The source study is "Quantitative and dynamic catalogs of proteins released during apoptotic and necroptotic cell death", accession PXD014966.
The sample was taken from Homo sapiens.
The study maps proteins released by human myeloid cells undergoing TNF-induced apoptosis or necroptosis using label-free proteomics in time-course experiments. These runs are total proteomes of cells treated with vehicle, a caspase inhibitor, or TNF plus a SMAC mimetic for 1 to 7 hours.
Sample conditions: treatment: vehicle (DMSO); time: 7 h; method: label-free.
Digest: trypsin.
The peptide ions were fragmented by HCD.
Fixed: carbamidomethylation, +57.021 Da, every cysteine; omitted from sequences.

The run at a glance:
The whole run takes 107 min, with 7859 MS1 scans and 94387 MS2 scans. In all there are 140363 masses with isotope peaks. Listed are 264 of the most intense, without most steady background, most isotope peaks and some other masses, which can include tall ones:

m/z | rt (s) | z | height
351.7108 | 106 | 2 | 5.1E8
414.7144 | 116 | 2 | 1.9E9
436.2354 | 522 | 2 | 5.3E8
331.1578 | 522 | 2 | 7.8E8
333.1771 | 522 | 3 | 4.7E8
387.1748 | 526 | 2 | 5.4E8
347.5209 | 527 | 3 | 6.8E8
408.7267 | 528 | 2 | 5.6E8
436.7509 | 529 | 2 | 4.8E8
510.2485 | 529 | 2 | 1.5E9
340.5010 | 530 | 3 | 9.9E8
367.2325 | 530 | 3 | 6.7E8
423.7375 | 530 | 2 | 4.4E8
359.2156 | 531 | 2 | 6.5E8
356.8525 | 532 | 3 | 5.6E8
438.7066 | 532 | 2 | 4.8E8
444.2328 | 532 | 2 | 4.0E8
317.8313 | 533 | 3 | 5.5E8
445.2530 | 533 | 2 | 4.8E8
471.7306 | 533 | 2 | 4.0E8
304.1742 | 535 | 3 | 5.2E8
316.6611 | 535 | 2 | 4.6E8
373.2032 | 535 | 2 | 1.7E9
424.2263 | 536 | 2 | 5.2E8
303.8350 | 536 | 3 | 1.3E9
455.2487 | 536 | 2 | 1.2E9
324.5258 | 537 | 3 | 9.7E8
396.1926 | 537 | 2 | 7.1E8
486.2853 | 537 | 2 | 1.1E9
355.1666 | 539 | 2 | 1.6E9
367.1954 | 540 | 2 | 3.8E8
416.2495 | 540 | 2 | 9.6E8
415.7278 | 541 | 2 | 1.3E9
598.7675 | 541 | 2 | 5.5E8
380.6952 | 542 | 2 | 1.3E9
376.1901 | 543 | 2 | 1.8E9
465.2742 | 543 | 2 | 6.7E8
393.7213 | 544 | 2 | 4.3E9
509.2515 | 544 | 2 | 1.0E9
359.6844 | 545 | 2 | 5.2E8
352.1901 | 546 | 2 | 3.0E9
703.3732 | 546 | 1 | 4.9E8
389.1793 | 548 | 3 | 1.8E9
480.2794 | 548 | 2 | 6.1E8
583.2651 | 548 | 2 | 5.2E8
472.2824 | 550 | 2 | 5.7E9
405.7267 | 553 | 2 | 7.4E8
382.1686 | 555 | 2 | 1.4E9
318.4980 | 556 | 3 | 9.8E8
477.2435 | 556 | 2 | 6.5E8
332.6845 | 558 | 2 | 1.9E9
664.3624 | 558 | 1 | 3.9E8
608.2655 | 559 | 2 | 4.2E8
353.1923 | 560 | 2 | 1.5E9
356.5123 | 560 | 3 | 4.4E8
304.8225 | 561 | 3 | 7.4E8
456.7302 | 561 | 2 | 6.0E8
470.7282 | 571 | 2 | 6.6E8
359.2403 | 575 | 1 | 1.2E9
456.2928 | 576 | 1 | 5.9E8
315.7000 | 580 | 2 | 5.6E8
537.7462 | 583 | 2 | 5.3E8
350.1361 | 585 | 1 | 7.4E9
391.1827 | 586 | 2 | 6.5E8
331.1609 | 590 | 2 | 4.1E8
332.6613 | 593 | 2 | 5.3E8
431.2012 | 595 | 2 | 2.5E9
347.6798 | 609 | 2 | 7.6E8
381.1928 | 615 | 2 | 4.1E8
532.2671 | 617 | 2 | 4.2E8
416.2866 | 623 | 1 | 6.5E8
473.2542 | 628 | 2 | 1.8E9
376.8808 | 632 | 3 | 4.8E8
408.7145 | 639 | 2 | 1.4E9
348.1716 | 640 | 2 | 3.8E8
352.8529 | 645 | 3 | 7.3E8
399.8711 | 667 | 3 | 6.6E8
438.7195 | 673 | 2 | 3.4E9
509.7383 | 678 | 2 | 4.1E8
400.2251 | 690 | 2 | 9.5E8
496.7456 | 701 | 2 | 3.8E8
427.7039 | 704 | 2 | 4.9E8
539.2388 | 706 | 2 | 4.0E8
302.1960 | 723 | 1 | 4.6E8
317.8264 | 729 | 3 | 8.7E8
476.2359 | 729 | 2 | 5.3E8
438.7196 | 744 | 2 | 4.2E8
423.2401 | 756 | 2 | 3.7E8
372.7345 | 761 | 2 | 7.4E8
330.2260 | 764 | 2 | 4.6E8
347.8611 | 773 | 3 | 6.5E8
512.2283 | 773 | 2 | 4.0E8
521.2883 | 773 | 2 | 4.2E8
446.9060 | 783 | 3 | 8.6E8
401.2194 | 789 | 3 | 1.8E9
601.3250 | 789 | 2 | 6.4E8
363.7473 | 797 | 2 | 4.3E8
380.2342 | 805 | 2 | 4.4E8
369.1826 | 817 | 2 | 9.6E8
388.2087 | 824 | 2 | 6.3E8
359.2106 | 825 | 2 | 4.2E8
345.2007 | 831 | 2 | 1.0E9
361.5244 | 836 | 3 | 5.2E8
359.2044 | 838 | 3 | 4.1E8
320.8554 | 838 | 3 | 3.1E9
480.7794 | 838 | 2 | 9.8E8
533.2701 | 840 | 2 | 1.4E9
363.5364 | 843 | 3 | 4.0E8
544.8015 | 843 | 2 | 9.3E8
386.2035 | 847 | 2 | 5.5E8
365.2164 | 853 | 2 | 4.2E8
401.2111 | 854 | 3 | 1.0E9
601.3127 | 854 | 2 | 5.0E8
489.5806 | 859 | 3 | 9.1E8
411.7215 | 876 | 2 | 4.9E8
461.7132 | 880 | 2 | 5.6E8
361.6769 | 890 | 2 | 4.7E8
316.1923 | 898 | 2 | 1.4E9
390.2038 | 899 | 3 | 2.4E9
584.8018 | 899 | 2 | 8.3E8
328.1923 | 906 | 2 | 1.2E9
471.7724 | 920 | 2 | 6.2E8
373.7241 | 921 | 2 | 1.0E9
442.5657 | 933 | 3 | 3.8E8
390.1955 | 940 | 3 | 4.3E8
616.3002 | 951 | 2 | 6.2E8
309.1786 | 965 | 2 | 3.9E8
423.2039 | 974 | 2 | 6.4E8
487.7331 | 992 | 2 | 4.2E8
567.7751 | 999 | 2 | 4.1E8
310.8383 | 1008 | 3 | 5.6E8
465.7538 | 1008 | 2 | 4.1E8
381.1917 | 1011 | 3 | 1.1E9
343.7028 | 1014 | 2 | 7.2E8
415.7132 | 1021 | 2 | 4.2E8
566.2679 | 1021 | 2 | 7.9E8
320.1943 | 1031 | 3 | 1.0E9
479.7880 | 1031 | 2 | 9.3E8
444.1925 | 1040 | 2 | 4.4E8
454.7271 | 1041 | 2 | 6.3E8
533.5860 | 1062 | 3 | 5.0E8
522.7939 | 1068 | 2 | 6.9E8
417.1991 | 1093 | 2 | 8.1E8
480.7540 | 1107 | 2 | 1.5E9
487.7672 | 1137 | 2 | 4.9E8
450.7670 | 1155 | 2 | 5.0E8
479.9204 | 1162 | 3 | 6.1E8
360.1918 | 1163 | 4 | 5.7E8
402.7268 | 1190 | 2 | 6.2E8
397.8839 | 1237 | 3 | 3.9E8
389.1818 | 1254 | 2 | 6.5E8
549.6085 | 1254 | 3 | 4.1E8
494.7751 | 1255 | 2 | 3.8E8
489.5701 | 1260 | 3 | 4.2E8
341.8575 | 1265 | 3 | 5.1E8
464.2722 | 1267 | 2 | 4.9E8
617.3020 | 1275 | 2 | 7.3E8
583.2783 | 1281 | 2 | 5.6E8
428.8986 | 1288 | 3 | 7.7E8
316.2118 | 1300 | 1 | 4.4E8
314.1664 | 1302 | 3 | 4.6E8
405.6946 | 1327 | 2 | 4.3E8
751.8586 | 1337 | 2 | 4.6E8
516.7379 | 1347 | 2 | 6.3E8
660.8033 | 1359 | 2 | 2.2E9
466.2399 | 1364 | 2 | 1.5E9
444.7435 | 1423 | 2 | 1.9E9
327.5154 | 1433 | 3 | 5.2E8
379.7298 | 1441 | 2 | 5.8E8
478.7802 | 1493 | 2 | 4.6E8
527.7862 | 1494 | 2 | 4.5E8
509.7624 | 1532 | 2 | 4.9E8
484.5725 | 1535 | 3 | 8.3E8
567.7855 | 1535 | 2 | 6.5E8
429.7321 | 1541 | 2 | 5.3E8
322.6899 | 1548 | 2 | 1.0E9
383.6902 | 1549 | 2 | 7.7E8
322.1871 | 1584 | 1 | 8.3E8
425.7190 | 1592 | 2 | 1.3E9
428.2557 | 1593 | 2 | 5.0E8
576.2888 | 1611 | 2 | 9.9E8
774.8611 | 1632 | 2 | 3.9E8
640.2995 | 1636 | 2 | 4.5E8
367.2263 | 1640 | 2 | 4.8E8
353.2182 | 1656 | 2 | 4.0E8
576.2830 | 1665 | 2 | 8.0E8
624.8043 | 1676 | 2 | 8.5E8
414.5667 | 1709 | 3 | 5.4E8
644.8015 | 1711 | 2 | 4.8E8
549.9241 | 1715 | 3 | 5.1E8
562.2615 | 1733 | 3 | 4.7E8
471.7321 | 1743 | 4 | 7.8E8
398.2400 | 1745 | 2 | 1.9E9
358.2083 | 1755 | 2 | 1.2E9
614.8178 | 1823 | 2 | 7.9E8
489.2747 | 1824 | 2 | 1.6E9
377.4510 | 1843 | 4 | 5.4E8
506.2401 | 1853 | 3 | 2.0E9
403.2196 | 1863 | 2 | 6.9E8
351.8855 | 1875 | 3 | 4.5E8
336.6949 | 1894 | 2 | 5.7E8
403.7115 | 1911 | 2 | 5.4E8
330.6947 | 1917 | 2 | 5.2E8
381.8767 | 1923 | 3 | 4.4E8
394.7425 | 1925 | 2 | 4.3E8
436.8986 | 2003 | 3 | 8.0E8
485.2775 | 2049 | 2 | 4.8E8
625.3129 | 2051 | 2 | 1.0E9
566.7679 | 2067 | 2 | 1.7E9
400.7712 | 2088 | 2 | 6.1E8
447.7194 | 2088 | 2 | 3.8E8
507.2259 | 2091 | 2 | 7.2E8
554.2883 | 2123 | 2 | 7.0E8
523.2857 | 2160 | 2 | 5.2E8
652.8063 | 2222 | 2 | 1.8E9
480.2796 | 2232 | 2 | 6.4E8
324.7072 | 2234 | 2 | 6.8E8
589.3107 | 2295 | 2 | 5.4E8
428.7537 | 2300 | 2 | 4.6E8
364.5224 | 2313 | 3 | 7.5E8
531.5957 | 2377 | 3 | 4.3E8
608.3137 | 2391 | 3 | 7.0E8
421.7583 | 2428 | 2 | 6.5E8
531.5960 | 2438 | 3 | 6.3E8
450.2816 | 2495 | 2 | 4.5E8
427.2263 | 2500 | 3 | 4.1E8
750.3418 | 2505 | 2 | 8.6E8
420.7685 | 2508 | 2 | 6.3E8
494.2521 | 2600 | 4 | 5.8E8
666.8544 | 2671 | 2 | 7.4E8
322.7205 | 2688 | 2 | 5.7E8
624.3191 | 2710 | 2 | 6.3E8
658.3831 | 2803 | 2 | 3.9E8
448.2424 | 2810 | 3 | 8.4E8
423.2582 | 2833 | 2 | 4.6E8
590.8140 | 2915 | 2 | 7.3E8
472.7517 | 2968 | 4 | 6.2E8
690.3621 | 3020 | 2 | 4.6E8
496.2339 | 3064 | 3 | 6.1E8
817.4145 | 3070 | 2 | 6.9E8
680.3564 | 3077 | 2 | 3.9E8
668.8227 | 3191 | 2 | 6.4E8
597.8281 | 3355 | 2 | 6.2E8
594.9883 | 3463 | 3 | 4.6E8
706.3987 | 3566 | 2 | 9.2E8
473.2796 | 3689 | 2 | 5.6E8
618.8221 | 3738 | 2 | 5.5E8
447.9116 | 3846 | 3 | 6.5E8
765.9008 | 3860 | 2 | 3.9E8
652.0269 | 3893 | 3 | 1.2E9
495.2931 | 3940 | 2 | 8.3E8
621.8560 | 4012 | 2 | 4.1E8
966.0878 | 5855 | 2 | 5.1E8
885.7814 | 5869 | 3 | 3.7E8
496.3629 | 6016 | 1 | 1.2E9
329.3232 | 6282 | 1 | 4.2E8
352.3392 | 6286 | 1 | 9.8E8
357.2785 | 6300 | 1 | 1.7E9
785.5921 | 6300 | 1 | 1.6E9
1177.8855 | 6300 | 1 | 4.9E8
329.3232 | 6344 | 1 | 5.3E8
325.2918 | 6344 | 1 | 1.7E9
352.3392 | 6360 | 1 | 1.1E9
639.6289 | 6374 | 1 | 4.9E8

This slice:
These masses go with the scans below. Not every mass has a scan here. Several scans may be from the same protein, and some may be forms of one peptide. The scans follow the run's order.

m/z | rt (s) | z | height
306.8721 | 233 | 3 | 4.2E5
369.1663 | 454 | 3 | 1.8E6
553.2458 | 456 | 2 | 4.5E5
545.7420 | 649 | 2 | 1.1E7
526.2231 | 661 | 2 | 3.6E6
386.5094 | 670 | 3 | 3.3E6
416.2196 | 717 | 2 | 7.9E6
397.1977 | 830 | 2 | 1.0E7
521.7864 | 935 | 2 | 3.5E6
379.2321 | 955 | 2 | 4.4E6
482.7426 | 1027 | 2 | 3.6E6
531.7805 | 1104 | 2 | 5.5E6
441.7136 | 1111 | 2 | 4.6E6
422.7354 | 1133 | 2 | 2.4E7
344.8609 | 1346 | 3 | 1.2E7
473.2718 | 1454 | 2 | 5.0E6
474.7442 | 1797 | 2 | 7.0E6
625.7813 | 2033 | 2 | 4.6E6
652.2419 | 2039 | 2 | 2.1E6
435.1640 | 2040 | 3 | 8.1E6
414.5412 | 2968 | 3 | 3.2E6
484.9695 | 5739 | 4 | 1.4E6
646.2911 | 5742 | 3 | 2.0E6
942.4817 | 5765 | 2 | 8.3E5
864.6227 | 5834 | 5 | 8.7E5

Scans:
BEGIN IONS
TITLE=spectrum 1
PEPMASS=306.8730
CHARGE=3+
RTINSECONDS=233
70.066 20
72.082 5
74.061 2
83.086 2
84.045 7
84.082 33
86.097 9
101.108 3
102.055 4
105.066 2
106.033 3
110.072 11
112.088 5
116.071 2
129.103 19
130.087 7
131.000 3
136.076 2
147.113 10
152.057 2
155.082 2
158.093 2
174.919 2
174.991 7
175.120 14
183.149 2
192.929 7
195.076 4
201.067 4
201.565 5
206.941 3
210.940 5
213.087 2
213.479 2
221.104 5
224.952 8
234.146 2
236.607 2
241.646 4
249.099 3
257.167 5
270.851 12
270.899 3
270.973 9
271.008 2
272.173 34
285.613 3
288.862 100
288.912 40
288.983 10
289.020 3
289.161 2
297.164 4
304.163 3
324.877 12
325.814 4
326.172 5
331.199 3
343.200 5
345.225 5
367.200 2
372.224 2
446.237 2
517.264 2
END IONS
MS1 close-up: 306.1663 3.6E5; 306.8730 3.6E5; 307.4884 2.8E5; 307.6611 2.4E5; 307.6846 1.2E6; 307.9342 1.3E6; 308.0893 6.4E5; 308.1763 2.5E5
Peptide matches: unidentified

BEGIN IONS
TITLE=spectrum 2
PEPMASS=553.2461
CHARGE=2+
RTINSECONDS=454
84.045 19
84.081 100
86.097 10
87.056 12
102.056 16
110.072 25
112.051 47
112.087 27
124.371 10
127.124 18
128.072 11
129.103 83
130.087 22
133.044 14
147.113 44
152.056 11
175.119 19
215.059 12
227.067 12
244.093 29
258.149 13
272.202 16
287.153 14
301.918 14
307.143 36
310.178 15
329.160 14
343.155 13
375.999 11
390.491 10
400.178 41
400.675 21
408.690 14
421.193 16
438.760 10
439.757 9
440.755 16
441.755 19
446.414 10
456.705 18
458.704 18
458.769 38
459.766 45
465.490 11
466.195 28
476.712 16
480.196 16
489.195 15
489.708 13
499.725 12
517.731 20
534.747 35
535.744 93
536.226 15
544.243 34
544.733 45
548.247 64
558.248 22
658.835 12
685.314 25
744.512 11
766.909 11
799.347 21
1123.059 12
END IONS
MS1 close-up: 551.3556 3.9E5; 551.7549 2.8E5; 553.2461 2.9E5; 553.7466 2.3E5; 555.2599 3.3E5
Peptide matches:
* FREDHNCK | 95%
Explained peaks:
147.113: y_1
307.143: y_2
421.193: y_3
558.248: y_4
548.247: b_4
685.314: b_5
343.155: b_5²⁺
799.347: b_6
400.178: b_6²⁺
480.196: b_7²⁺
129.103: y_1-H2O
130.087: y_1-NH3
287.153: b_2-NH3
544.243: precursor-H2O²⁺
544.733: precursor-NH3²⁺
84.045: Imm-E-H2O
84.081: Imm-K-NH3
87.056: Imm-N
102.056: Imm-E
110.072: Imm-H
112.087: Imm-R-NH3
133.044: Imm-C(cam)

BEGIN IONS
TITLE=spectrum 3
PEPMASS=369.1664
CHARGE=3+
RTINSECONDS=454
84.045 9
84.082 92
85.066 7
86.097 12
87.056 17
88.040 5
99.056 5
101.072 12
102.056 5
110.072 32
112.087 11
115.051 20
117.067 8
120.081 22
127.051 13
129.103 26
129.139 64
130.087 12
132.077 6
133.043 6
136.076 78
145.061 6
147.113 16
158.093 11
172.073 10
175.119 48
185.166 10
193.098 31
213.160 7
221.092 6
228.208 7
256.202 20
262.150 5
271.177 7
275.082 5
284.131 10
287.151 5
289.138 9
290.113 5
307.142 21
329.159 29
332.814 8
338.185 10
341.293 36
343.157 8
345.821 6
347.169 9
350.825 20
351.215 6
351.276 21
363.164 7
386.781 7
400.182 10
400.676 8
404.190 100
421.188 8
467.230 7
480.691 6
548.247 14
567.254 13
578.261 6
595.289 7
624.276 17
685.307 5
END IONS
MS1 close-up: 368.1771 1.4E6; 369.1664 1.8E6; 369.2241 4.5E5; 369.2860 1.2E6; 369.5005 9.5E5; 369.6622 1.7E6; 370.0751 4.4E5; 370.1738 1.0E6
The same neutral mass as scan 2, at another charge and at about the same time. Shared peaks include that scan's b_4, b_5, b_5²⁺, b_6²⁺, y_1, y_2 and y_3.
Peptide matches:
* FREDHNCK | 98%
Explained peaks:
147.113: y_1
307.142: y_2
421.188: y_3
548.247: b_4
685.307: b_5
343.157: b_5²⁺
400.182: b_6²⁺
129.103: y_1-H2O
130.087: y_1-NH3
287.151: b_2-NH3
363.164: precursor-H2O³⁺
84.045: Imm-E-H2O
84.082: Imm-K-NH3
87.056: Imm-N
88.040: Imm-D
102.056: Imm-E
110.072: Imm-H
112.087: Imm-R-NH3
120.081: Imm-F
133.043: Imm-C(cam)

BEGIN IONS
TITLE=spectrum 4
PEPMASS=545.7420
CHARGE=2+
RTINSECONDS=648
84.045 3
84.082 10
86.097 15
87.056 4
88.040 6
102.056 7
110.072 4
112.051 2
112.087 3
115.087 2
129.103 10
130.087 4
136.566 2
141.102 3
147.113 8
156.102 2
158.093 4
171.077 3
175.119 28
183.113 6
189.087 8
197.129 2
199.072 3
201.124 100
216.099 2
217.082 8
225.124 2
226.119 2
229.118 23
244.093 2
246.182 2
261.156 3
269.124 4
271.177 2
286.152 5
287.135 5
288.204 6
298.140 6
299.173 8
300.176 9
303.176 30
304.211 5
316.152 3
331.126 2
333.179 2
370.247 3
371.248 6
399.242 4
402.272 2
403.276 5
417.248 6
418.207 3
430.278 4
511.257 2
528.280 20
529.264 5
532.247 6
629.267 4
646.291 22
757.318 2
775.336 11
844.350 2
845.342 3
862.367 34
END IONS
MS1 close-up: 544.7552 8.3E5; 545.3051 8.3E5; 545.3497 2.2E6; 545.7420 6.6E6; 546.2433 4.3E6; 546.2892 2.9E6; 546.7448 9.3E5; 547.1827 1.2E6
Peptide matches:
* DLSENNDQR | 99%
Explained peaks:
175.119: y_1
303.176: y_2
418.207: y_3
532.247: y_4
646.291: y_5
775.336: y_6
862.367: y_7
229.118: b_2
316.152: b_3
158.093: y_1-NH3
286.152: y_2-NH3
629.267: y_5-NH3
757.318: y_6-H2O
844.350: y_7-H2O
845.342: y_7-NH3
298.140: b_3-H2O
88.040: a_1
201.124: a_2
189.087: int(SE-CO)
199.072: int(SE-H2O)
216.099: int(EN-CO)
217.082: int(SE)
244.093: int(EN)
331.126: int(SEN)
84.045: Imm-E-H2O
86.097: Imm-L/I
87.056: Imm-N
102.056: Imm-E
112.087: Imm-R-NH3

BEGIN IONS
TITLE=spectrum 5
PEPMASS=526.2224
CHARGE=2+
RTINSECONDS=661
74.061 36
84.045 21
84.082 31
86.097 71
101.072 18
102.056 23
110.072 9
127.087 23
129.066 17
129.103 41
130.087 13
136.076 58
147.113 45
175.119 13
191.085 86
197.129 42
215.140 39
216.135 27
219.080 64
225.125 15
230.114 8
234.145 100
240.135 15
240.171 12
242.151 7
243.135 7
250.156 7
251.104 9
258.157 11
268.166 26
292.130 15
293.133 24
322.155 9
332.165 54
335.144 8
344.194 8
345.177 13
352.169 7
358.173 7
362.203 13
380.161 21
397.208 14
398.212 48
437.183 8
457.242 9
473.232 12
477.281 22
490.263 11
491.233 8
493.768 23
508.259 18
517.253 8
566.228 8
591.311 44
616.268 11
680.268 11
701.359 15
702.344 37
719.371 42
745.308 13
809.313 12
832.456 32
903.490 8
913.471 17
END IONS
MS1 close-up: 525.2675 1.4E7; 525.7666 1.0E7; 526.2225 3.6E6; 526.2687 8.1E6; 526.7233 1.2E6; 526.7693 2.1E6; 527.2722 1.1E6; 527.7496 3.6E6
Peptide matches:
* EIENEDM(ox)R | 90%
Explained peaks:
175.119: y_1
322.155: y_2
437.183: y_3
566.228: y_4
680.268: y_5
809.313: y_6
243.135: b_2
258.157: y_2-CH4SO
616.268: y_5-CH4SO
225.125: b_2-H2O
102.056: a_1
215.140: a_2
84.045: Imm-E-H2O
86.097: Imm-L/I

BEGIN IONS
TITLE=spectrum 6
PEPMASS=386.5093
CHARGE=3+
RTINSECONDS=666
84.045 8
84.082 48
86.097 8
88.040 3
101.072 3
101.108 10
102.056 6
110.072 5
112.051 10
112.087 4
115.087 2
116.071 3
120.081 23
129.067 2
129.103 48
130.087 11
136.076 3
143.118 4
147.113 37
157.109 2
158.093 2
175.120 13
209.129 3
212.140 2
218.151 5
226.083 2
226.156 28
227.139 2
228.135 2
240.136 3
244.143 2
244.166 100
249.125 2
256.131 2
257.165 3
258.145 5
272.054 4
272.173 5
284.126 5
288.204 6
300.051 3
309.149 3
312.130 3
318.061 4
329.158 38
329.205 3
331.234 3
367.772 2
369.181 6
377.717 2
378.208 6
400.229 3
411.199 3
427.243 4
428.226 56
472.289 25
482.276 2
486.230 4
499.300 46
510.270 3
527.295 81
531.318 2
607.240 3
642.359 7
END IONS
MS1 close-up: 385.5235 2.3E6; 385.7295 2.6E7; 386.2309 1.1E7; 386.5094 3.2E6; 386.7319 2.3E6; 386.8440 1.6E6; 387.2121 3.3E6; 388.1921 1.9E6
Peptide matches:
* KM(ox)ESDFEQK | 90%
Explained peaks:
147.113: y_1
607.240: b_5
129.103: y_1-H2O
130.087: y_1-NH3
258.145: y_2-NH3
212.140: b_2-CH4SO
101.108: a_1
84.045: Imm-E-H2O
84.082: Imm-K-NH3
88.040: Imm-D
101.072: Imm-Q
102.056: Imm-E
120.081: Imm-F

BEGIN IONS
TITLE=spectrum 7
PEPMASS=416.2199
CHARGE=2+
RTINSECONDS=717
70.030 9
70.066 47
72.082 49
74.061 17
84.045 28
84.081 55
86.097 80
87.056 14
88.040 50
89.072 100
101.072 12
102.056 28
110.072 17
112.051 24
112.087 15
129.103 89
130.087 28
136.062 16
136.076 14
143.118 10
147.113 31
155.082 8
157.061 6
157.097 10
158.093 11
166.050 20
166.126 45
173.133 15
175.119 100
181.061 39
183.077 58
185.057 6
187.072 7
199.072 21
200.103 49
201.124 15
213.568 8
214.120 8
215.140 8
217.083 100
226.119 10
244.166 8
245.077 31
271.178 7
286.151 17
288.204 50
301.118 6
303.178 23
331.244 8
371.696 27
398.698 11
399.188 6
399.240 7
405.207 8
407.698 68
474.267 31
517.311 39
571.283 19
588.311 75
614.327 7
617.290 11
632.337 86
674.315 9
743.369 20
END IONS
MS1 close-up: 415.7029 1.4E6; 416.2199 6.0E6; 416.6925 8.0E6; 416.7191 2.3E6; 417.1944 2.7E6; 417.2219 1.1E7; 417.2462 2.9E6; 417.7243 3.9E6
Peptide matches:
* AQDTLQR | 90%
Explained peaks:
175.119: y_1
303.178: y_2
517.311: y_4
632.337: y_5
200.103: b_2
158.093: y_1-NH3
286.151: y_2-NH3
399.240: y_3-NH3
614.327: y_5-H2O
743.369: y_6-NH3
371.696: y_6-H2O²⁺
183.077: b_2-NH3
74.061: Imm-T
84.045: Imm-Q-NH3
86.097: Imm-L/I
88.040: Imm-D
101.072: Imm-Q
112.087: Imm-R-NH3

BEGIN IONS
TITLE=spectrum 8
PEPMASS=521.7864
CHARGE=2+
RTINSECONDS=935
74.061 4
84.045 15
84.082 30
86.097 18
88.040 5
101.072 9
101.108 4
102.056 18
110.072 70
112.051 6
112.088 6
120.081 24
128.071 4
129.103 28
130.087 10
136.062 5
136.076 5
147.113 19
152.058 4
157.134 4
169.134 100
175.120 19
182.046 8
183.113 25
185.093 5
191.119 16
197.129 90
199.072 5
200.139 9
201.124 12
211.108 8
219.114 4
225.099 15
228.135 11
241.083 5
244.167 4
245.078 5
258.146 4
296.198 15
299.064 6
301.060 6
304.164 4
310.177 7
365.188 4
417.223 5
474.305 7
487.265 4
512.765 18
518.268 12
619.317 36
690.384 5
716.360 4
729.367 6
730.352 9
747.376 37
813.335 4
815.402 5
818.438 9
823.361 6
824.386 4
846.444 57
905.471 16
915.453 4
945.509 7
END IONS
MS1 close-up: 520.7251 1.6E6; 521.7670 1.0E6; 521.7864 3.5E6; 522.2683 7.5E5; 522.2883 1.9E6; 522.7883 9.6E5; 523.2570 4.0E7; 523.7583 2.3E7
Peptide matches:
* PVVQTTGNAR | 99%
Explained peaks:
175.120: y_1
417.223: y_4
518.268: y_5
619.317: y_6
747.376: y_7
846.444: y_8
945.509: y_9
197.129: b_2
296.198: b_3
729.367: y_7-H2O
730.352: y_7-NH3
365.188: y_7-H2O²⁺
169.134: a_2
200.139: int(VQ-CO)
228.135: int(VQ)
74.061: Imm-T
84.045: Imm-Q-NH3
101.072: Imm-Q
112.088: Imm-R-NH3

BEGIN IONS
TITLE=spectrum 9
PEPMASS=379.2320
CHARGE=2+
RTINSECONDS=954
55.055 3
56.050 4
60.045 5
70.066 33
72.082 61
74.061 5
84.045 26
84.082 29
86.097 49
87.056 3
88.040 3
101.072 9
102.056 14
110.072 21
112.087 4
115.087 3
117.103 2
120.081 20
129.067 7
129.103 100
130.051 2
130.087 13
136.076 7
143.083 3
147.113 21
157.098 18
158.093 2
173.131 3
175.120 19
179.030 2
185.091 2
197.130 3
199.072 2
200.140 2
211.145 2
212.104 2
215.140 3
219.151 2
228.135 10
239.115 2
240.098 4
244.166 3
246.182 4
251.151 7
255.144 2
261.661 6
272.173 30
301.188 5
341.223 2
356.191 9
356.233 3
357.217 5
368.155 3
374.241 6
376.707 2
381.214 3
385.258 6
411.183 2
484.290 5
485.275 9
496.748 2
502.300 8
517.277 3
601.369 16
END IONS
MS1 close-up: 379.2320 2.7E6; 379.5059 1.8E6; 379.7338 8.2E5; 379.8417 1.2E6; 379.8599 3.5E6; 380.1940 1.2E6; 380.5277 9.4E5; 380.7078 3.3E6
Peptide matches:
* GVVQQVK | 99%
Explained peaks:
147.113: y_1
246.182: y_2
374.241: y_3
502.300: y_4
601.369: y_5
301.188: y_5²⁺
157.098: b_2
130.087: y_1-NH3
356.233: y_3-H2O
357.217: y_3-NH3
484.290: y_4-H2O
485.275: y_4-NH3
129.103: a_2
72.082: Imm-V
84.045: Imm-Q-NH3
84.082: Imm-K-NH3
101.072: Imm-Q

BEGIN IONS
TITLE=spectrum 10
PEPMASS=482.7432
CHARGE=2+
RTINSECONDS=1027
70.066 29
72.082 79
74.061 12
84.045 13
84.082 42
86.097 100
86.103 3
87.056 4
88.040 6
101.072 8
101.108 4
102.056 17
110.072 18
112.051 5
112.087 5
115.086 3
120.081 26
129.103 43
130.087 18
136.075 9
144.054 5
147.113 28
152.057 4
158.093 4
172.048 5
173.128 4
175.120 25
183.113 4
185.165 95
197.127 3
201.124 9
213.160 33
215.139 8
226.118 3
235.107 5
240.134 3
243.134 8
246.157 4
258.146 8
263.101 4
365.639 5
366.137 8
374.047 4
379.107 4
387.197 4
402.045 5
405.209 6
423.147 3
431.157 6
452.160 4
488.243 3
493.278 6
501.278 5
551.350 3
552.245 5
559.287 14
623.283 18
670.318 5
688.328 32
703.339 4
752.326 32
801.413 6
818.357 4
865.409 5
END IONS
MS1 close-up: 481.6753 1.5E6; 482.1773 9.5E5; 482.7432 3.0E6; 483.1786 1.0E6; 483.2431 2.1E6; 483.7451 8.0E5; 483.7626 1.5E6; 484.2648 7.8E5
Peptide matches:
* VLEAM(ox)TER | 99%
Explained peaks:
175.120: y_1
405.209: y_3
552.245: y_4
623.283: y_5
752.326: y_6
865.409: y_7
213.160: b_2
158.093: y_1-NH3
387.197: y_3-H2O
559.287: y_5-CH4SO
688.328: y_6-CH4SO
801.413: y_7-CH4SO
185.165: a_2
215.139: int(LE-CO)
243.134: int(LE)
72.082: Imm-V
74.061: Imm-T
84.045: Imm-E-H2O
86.097: Imm-L/I
102.056: Imm-E
112.087: Imm-R-NH3

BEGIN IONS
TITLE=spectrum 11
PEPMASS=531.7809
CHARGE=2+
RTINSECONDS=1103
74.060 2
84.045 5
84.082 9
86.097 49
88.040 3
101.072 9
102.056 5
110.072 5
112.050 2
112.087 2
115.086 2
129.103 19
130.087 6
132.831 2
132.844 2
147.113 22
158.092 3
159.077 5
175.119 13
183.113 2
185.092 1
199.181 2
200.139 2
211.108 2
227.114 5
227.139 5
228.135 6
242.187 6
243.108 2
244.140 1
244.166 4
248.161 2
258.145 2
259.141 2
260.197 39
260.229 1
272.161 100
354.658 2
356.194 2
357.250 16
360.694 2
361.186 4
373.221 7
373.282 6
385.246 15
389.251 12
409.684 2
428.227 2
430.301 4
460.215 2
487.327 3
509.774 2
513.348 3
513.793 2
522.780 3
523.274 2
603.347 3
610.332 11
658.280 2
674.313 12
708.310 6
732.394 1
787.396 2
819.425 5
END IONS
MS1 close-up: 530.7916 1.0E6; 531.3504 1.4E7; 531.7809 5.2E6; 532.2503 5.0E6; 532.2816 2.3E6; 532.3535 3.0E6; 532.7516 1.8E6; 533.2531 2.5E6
Peptide matches:
* SRSEVDLTR | 99%
Explained peaks:
175.119: y_1
389.251: y_3
603.347: y_5
732.394: y_6
819.425: y_7
244.140: b_2
460.215: b_4
674.313: b_6
787.396: b_7
158.092: y_1-NH3
259.141: y_2-NH3
227.114: b_2-NH3
522.780: precursor-H2O²⁺
74.060: Imm-T
84.045: Imm-E-H2O
86.097: Imm-L/I
88.040: Imm-D
102.056: Imm-E
112.087: Imm-R-NH3

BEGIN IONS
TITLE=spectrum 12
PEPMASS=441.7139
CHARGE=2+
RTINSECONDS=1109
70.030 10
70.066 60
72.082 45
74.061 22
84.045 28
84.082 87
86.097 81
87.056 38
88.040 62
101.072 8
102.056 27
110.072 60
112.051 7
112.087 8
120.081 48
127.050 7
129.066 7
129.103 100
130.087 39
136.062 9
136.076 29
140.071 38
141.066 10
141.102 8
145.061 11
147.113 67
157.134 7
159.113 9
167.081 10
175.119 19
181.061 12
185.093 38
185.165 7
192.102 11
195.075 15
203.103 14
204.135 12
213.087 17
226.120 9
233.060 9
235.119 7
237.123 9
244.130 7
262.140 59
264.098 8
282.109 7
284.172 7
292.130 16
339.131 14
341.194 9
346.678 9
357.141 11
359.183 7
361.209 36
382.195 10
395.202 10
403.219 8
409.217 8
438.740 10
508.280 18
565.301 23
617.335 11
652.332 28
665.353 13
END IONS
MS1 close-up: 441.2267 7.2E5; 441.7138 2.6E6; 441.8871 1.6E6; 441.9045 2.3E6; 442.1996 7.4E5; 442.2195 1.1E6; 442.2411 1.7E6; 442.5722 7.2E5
Peptide matches:
* ETSGFVDK | 99%
Explained peaks:
147.113: y_1
262.140: y_2
361.209: y_3
508.280: y_4
565.301: y_5
652.332: y_6
129.103: y_1-H2O
130.087: y_1-NH3
244.130: y_2-H2O
213.087: b_2-H2O
357.141: b_4-H2O
102.056: a_1
203.103: a_2
292.130: int(SGF)
72.082: Imm-V
74.061: Imm-T
84.045: Imm-E-H2O
84.082: Imm-K-NH3
88.040: Imm-D
120.081: Imm-F

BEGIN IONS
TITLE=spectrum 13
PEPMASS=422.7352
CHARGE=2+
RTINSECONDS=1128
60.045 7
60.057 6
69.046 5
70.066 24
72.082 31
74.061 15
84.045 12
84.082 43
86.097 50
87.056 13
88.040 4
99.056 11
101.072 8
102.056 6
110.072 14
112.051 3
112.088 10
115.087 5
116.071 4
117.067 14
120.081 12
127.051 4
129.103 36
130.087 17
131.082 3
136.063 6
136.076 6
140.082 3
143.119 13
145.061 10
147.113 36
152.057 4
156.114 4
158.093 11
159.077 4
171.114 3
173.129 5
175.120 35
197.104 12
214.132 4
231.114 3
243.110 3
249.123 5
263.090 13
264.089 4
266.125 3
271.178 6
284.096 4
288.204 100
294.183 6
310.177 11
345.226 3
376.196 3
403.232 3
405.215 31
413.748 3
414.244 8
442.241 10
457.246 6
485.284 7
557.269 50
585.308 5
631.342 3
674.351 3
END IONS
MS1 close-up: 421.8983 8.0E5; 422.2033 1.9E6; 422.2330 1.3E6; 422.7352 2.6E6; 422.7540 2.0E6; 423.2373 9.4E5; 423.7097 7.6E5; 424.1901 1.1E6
Peptide matches:
* GRLDDIR | 85%
* something else | 15%
Explained peaks:
175.120: y_1
288.204: y_2
403.232: y_3
631.342: y_5
214.132: b_2
442.241: b_4
557.269: b_5
158.093: y_1-NH3
271.178: y_2-NH3
197.104: b_2-NH3
414.244: a_4
86.097: Imm-L/I
88.040: Imm-D
112.088: Imm-R-NH3

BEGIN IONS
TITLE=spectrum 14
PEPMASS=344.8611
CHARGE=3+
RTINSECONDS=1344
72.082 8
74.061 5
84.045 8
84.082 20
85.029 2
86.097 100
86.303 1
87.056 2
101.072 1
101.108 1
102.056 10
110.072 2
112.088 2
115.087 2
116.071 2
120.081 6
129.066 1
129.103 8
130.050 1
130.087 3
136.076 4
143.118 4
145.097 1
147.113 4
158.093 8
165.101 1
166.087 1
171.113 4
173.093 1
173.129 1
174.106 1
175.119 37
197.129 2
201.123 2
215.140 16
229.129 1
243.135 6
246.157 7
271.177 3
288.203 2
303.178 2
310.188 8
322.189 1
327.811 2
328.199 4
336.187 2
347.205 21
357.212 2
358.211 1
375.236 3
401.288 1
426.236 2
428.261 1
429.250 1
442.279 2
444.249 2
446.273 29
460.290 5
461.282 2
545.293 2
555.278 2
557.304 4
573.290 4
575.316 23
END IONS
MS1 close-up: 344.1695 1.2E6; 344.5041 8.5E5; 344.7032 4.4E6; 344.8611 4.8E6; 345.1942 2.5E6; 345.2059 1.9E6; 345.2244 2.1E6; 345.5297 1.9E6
Peptide matches:
* KLDSELTAR | 99%
Explained peaks:
175.119: y_1
246.157: y_2
347.205: y_3
174.106: y_3²⁺
460.290: y_4
357.212: b_3
444.249: b_4
573.290: b_5
158.093: y_1-NH3
229.129: y_2-NH3
165.101: y_3-H2O²⁺
442.279: y_4-H2O
426.236: b_4-H2O
555.278: b_5-H2O
101.108: a_1
545.293: a_5
145.097: int(TA-CO)
173.093: int(TA)
197.129: int(LT-H2O)
215.140: int(LT)
243.135: int(EL)
74.061: Imm-T
84.045: Imm-E-H2O
84.082: Imm-K-NH3
86.097: Imm-L/I
102.056: Imm-E
112.088: Imm-R-NH3

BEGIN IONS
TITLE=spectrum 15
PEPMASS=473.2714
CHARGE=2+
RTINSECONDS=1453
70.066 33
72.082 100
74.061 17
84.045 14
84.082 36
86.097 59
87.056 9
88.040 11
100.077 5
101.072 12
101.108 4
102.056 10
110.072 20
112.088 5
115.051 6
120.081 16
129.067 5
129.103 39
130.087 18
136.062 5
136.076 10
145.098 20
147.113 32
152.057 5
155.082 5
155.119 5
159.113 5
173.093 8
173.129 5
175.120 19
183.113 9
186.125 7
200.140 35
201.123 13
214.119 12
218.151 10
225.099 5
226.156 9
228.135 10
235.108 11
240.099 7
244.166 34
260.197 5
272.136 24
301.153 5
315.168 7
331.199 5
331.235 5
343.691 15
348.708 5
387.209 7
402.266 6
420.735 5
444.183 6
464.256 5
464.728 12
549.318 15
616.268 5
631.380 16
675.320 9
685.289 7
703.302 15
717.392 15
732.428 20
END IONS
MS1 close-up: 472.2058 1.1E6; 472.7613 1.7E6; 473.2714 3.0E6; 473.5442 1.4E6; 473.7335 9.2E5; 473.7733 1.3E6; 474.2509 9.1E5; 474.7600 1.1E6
Peptide matches:
* GGVTTQALAK | 99%
Explained peaks:
147.113: y_1
218.151: y_2
331.235: y_3
631.380: y_6
732.428: y_7
115.051: b_2
214.119: b_3
315.168: b_4
129.103: y_1-H2O
130.087: y_1-NH3
200.140: y_2-H2O
201.123: y_2-NH3
87.056: a_2
186.125: a_3
301.153: int(TQA)
72.082: Imm-V
74.061: Imm-T
84.045: Imm-Q-NH3
84.082: Imm-K-NH3
86.097: Imm-L/I
101.072: Imm-Q
101.108: Imm-K

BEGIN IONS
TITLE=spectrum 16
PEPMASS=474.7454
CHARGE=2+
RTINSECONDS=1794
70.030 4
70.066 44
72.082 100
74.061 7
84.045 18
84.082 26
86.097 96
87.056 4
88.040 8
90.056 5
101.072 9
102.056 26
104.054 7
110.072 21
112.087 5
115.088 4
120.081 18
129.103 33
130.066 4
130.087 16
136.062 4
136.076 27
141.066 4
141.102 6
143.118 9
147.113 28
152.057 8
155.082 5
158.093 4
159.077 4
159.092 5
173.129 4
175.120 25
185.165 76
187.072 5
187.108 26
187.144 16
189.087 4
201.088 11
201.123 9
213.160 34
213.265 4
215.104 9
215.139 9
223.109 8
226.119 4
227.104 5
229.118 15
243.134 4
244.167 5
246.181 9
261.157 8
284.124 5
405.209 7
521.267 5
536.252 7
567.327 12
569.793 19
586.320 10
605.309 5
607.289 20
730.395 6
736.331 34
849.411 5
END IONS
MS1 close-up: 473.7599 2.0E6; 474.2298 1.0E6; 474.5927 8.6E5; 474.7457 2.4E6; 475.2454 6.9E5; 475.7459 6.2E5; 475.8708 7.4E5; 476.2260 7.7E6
Relative to scan 10, the neutral mass is about 16.00 Da lighter. The peaks in common include scan 10's b_2, y_1 and y_3. Shifted by that mass: scan 10's y_4 to 536.252, y_5 to 607.289, y_6 to 736.331, y_7 to 849.411.
Peptide matches:
* VLEAMTER | 99%
Explained peaks:
175.120: y_1
405.209: y_3
536.252: y_4
607.289: y_5
736.331: y_6
849.411: y_7
213.160: b_2
158.093: y_1-NH3
185.165: a_2
201.088: int(EA)
215.139: int(LE-CO)
243.134: int(LE)
72.082: Imm-V
74.061: Imm-T
84.045: Imm-E-H2O
86.097: Imm-L/I
102.056: Imm-E
104.054: Imm-M
112.087: Imm-R-NH3

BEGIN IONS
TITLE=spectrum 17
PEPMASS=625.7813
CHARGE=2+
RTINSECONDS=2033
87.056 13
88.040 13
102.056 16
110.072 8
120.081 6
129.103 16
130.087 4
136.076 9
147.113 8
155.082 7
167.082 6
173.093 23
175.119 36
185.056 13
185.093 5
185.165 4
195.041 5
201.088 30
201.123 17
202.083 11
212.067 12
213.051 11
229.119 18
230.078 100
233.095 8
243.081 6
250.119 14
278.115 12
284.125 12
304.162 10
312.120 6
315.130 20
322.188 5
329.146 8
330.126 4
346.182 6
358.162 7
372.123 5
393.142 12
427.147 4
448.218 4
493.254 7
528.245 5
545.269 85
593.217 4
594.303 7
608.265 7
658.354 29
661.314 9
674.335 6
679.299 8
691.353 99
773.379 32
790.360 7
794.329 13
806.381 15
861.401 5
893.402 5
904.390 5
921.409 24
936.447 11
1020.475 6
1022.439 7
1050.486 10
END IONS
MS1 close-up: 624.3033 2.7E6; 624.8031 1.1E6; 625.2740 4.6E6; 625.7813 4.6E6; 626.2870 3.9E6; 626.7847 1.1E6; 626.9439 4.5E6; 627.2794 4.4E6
Peptide matches:
* AENYDIPSADR | 90%
Explained peaks:
175.119: y_1
448.218: y_4
545.269: y_5
658.354: y_6
773.379: y_7
936.447: y_8
1050.486: y_9
201.088: b_2
315.130: b_3
593.217: b_5
528.245: y_5-NH3
173.093: a_2
393.142: int(NYD)
87.056: Imm-N
88.040: Imm-D
102.056: Imm-E
136.076: Imm-Y
Looks chimeric with: DNVDDPTGNFR/2 at m/z 625.28, with b_2 230.078, y_2 322.188, b_3 329.146, y_4 493.254, y_5 594.303, y_6 691.353, y_7 806.381, y_8 921.409, y_9 1020.475

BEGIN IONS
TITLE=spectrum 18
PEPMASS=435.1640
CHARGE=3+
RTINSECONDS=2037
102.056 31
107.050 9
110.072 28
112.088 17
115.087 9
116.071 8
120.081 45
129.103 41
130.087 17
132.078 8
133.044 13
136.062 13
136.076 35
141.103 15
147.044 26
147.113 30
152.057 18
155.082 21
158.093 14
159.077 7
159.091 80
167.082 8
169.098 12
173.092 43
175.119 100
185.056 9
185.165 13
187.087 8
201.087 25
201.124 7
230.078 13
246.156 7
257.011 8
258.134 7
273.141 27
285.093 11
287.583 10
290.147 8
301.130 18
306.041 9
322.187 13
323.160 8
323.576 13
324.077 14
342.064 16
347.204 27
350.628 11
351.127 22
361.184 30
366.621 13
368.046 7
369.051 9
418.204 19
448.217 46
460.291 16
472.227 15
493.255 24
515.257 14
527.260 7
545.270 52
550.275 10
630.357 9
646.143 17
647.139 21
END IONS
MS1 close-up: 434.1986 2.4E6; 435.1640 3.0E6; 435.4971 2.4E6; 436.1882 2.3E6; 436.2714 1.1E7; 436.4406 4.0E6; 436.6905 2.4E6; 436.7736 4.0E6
Relative to scan 17, the neutral mass is about 52.92 Da heavier. Shared peaks include that scan's y_1, y_4 and y_5. Moved by the same mass: that scan's b_3 to 368.046.
Peptide matches:
* AENYDIPSADR, carrying an iron(III) ion in place of three protons (+52.911 Da) at an undetermined site | 90%
Explained peaks:
175.119: y_1
290.147: y_2
361.184: y_3
448.217: y_4
545.270: y_5
273.141: y_5²⁺
368.046: b_3
158.093: y_1-NH3
527.260: y_5-H2O
112.088: Imm-R-NH3
136.076: Imm-Y

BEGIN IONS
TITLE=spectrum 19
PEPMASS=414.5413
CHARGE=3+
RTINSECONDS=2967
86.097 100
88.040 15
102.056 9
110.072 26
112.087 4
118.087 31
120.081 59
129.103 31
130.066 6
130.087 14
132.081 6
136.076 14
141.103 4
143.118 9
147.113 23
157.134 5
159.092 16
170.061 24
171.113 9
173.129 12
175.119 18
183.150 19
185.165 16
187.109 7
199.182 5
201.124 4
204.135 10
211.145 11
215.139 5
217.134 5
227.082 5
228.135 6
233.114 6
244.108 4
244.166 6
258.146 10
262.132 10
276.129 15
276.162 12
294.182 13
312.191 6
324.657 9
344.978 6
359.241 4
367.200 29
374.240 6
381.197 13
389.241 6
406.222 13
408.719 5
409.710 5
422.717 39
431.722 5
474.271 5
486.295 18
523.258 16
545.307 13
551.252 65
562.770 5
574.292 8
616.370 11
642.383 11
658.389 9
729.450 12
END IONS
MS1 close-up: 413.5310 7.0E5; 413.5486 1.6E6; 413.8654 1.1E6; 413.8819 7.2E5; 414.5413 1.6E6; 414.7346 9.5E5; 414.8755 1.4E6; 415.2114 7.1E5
Peptide matches:
* RCPHPLTFDV | 99%
Explained peaks:
118.087: y_1
233.114: y_2
551.252: b_4
276.129: b_4²⁺
324.657: b_5²⁺
381.197: b_6²⁺
431.722: b_7²⁺
562.770: b_9²⁺
422.717: b_7-H2O²⁺
523.258: a_4
183.150: int(PL-CO)
211.145: int(PL)
215.139: int(LT)
294.182: int(PLT-H2O)
312.191: int(PLT)
574.292: int(PLTFD)
86.097: Imm-L/I
88.040: Imm-D
110.072: Imm-H
112.087: Imm-R-NH3
120.081: Imm-F

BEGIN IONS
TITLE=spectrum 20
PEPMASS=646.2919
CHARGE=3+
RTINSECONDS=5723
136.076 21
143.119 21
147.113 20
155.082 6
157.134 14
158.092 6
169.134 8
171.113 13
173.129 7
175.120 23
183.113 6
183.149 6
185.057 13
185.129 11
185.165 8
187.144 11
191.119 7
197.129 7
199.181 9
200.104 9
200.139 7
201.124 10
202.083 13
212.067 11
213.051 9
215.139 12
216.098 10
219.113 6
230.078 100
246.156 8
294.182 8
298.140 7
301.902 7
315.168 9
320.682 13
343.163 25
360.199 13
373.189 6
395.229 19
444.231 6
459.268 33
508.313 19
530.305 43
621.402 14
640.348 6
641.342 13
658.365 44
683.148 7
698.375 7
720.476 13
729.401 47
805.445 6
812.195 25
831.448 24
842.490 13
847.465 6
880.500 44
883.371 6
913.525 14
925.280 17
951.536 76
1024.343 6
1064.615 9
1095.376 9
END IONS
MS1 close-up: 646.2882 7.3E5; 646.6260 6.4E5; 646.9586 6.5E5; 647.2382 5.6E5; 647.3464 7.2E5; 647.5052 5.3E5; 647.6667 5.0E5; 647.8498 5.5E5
Peptide matches:
* NEEDAAELVALAQAVNAR, carrying an iron(III) ion in place of three protons (+52.911 Da) at an undetermined site | 90%
Explained peaks:
175.120: y_1
246.156: y_2
360.199: y_3
459.268: y_4
530.305: y_5
658.365: y_6
729.401: y_7
842.490: y_8
913.525: y_9
683.148: b_6
812.195: b_7
925.280: b_8
1024.343: b_9
1095.376: b_10
158.092: y_1-NH3
641.342: y_6-NH3
216.098: a_2

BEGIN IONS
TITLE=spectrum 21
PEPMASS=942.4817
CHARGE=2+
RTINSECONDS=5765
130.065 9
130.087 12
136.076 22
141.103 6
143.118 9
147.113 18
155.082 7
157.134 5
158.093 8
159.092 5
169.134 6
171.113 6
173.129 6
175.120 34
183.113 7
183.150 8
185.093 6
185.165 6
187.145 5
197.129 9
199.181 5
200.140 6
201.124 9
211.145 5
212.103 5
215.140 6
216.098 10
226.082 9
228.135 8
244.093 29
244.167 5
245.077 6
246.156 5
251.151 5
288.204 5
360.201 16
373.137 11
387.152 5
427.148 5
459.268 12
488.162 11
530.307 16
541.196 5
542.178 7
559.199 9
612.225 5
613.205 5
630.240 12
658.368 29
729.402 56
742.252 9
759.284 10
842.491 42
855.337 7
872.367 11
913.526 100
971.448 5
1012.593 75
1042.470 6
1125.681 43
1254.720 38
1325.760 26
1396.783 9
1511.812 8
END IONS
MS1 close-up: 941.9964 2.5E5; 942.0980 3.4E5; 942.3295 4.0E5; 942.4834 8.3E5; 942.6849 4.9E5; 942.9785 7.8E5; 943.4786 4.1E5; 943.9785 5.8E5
Against scan 20, this peptide measures about 52.91 Da lighter. Recurring here: that scan's y_2, y_3, y_4, y_5, y_6, y_7, y_8 and y_9. Shifted by that mass: that scan's b_6 to 630.240, b_7 to 759.284, b_8 to 872.367, b_9 to 971.448, b_10 to 1042.470.
Peptide matches:
* NEEDAAELVALAQAVNAR | 90%
Explained peaks:
175.120: y_1
246.156: y_2
360.201: y_3
459.268: y_4
530.307: y_5
658.368: y_6
729.402: y_7
842.491: y_8
913.526: y_9
1012.593: y_10
1125.681: y_11
1254.720: y_12
1325.760: y_13
1396.783: y_14
1511.812: y_15
244.093: b_2
373.137: b_3
488.162: b_4
559.199: b_5
630.240: b_6
759.284: b_7
872.367: b_8
971.448: b_9
1042.470: b_10
158.093: y_1-NH3
226.082: b_2-H2O
541.196: b_5-H2O
542.178: b_5-NH3
612.225: b_6-H2O
613.205: b_6-NH3
742.252: b_7-NH3
855.337: b_8-NH3
216.098: a_2
143.118: int(VA-CO)
171.113: int(VA)
245.077: int(ED)
387.152: int(EDAA)

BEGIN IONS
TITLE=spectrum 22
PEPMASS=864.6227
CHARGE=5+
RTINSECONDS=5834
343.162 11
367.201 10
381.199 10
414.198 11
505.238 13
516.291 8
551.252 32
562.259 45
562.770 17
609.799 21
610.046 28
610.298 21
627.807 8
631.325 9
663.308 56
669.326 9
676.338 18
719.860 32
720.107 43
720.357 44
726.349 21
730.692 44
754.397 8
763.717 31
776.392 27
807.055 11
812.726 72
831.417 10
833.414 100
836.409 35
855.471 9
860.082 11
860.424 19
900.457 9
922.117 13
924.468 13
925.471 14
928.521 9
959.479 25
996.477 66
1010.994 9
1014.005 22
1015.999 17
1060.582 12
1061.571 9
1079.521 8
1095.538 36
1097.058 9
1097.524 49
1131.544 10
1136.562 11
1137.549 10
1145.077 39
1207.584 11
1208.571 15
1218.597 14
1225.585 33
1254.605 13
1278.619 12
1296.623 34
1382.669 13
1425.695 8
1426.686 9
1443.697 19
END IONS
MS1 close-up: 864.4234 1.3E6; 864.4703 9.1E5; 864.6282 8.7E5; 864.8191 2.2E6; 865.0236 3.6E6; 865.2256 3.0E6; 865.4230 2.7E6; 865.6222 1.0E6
Compared with scan 19, the neutral mass is about 3077.48 Da heavier. Recurring here: that scan's b_4, b_6²⁺ and b_9²⁺.
Peptide matches:
* RCPHPLTFDVNNPLHLDYVM(ox)AAANLFAQTYGLTGSQDR | 99%
Explained peaks:
505.238: y_4
562.259: y_5
663.308: y_6
776.392: y_7
833.414: y_8
996.477: y_9
1097.524: y_10
1225.585: y_11
1296.623: y_12
1443.697: y_13
414.198: b_3
551.252: b_4
381.199: b_6²⁺
562.770: b_9²⁺
669.326: b_11²⁺
726.349: b_12²⁺
831.417: b_14²⁺
1014.005: b_17²⁺
676.338: b_17³⁺
1095.538: b_18²⁺
730.692: b_18³⁺
1145.077: b_19²⁺
763.717: b_19³⁺
1218.597: b_20²⁺
812.726: b_20³⁺
836.409: b_21³⁺
860.082: b_22³⁺
959.479: b_25³⁺
1079.521: y_10-H2O
1207.584: y_11-H2O
1208.571: y_11-NH3
1278.619: y_12-H2O
1425.695: y_13-H2O
1136.562: b_19-NH3²⁺
860.424: b_22³⁺ iso1

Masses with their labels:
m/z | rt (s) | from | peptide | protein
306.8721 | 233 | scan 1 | unassigned | -
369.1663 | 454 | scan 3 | FREDHNCK | GALNT7
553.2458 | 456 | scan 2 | FREDHNCK | GALNT7
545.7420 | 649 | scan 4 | DLSENNDQR | GOLM1
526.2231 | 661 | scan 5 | EIENEDM(ox)R | DIAPH1
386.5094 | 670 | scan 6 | KM(ox)ESDFEQK | DIAPH1
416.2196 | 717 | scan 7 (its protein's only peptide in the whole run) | AQDTLQR | CEBPG (rests on one peptide)
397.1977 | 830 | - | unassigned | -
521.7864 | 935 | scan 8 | PVVQTTGNAR | NCEH1
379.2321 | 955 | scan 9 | GVVQQVK | CENPB
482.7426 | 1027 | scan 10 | VLEAM(ox)TER | DIAPH1
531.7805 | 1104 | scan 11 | SRSEVDLTR | GMPR2
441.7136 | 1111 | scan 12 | ETSGFVDK | RBM27
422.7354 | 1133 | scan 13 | GRLDDIR | DIAPH1 (or a close relative)
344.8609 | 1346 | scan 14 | KLDSELTAR | DIAPH1
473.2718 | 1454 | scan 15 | GGVTTQALAK | CENPB
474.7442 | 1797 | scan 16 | VLEAMTER | DIAPH1
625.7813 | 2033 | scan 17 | AENYDIPSADR | UBA1
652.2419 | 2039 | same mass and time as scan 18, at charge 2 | AENYDIPSADR with an iron(III) ion in place of three protons (+52.911 Da) (unlocalised) | UBA1
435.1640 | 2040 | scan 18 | AENYDIPSADR with an iron(III) ion in place of three protons (+52.911 Da) (unlocalised) | UBA1
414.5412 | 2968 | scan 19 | RCPHPLTFDV | UBA1
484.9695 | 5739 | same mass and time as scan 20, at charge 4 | NEEDAAELVALAQAVNAR plus an iron(III) ion in place of three protons (+52.911 Da), site not determined | UBA1
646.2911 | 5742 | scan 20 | NEEDAAELVALAQAVNAR with an iron(III) ion in place of three protons (+52.911 Da) (unlocalised) | UBA1
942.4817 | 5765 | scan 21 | NEEDAAELVALAQAVNAR | UBA1
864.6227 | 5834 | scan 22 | RCPHPLTFDVNNPLHLDYVM(ox)AAANLFAQTYGLTGSQDR | UBA1

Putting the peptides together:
- Scans 5, 6, 10, 13, 14 and 16: 5 peptides of Protein diaphanous homolog 1 (DIAPH1, O60610). These scans cover residues 279-286, 352-359, 378-384, 487-495 and 504-512 of its 1272 residues. 1 of the peptides could also come from a close relative.
- Scans 9 and 15: 2 peptides of Major centromere autoantigen B (CENPB, P07199). These scans cover residues 267-276 and 328-334 of its 599 residues.
- Scans 17, 18, 19, 20, 21 and 22: 4 peptides of Ubiquitin-like modifier-activating enzyme 1 (UBA1, P22314). These scans cover residues 351-368, 747-784 and 870-880 of its 1058 residues.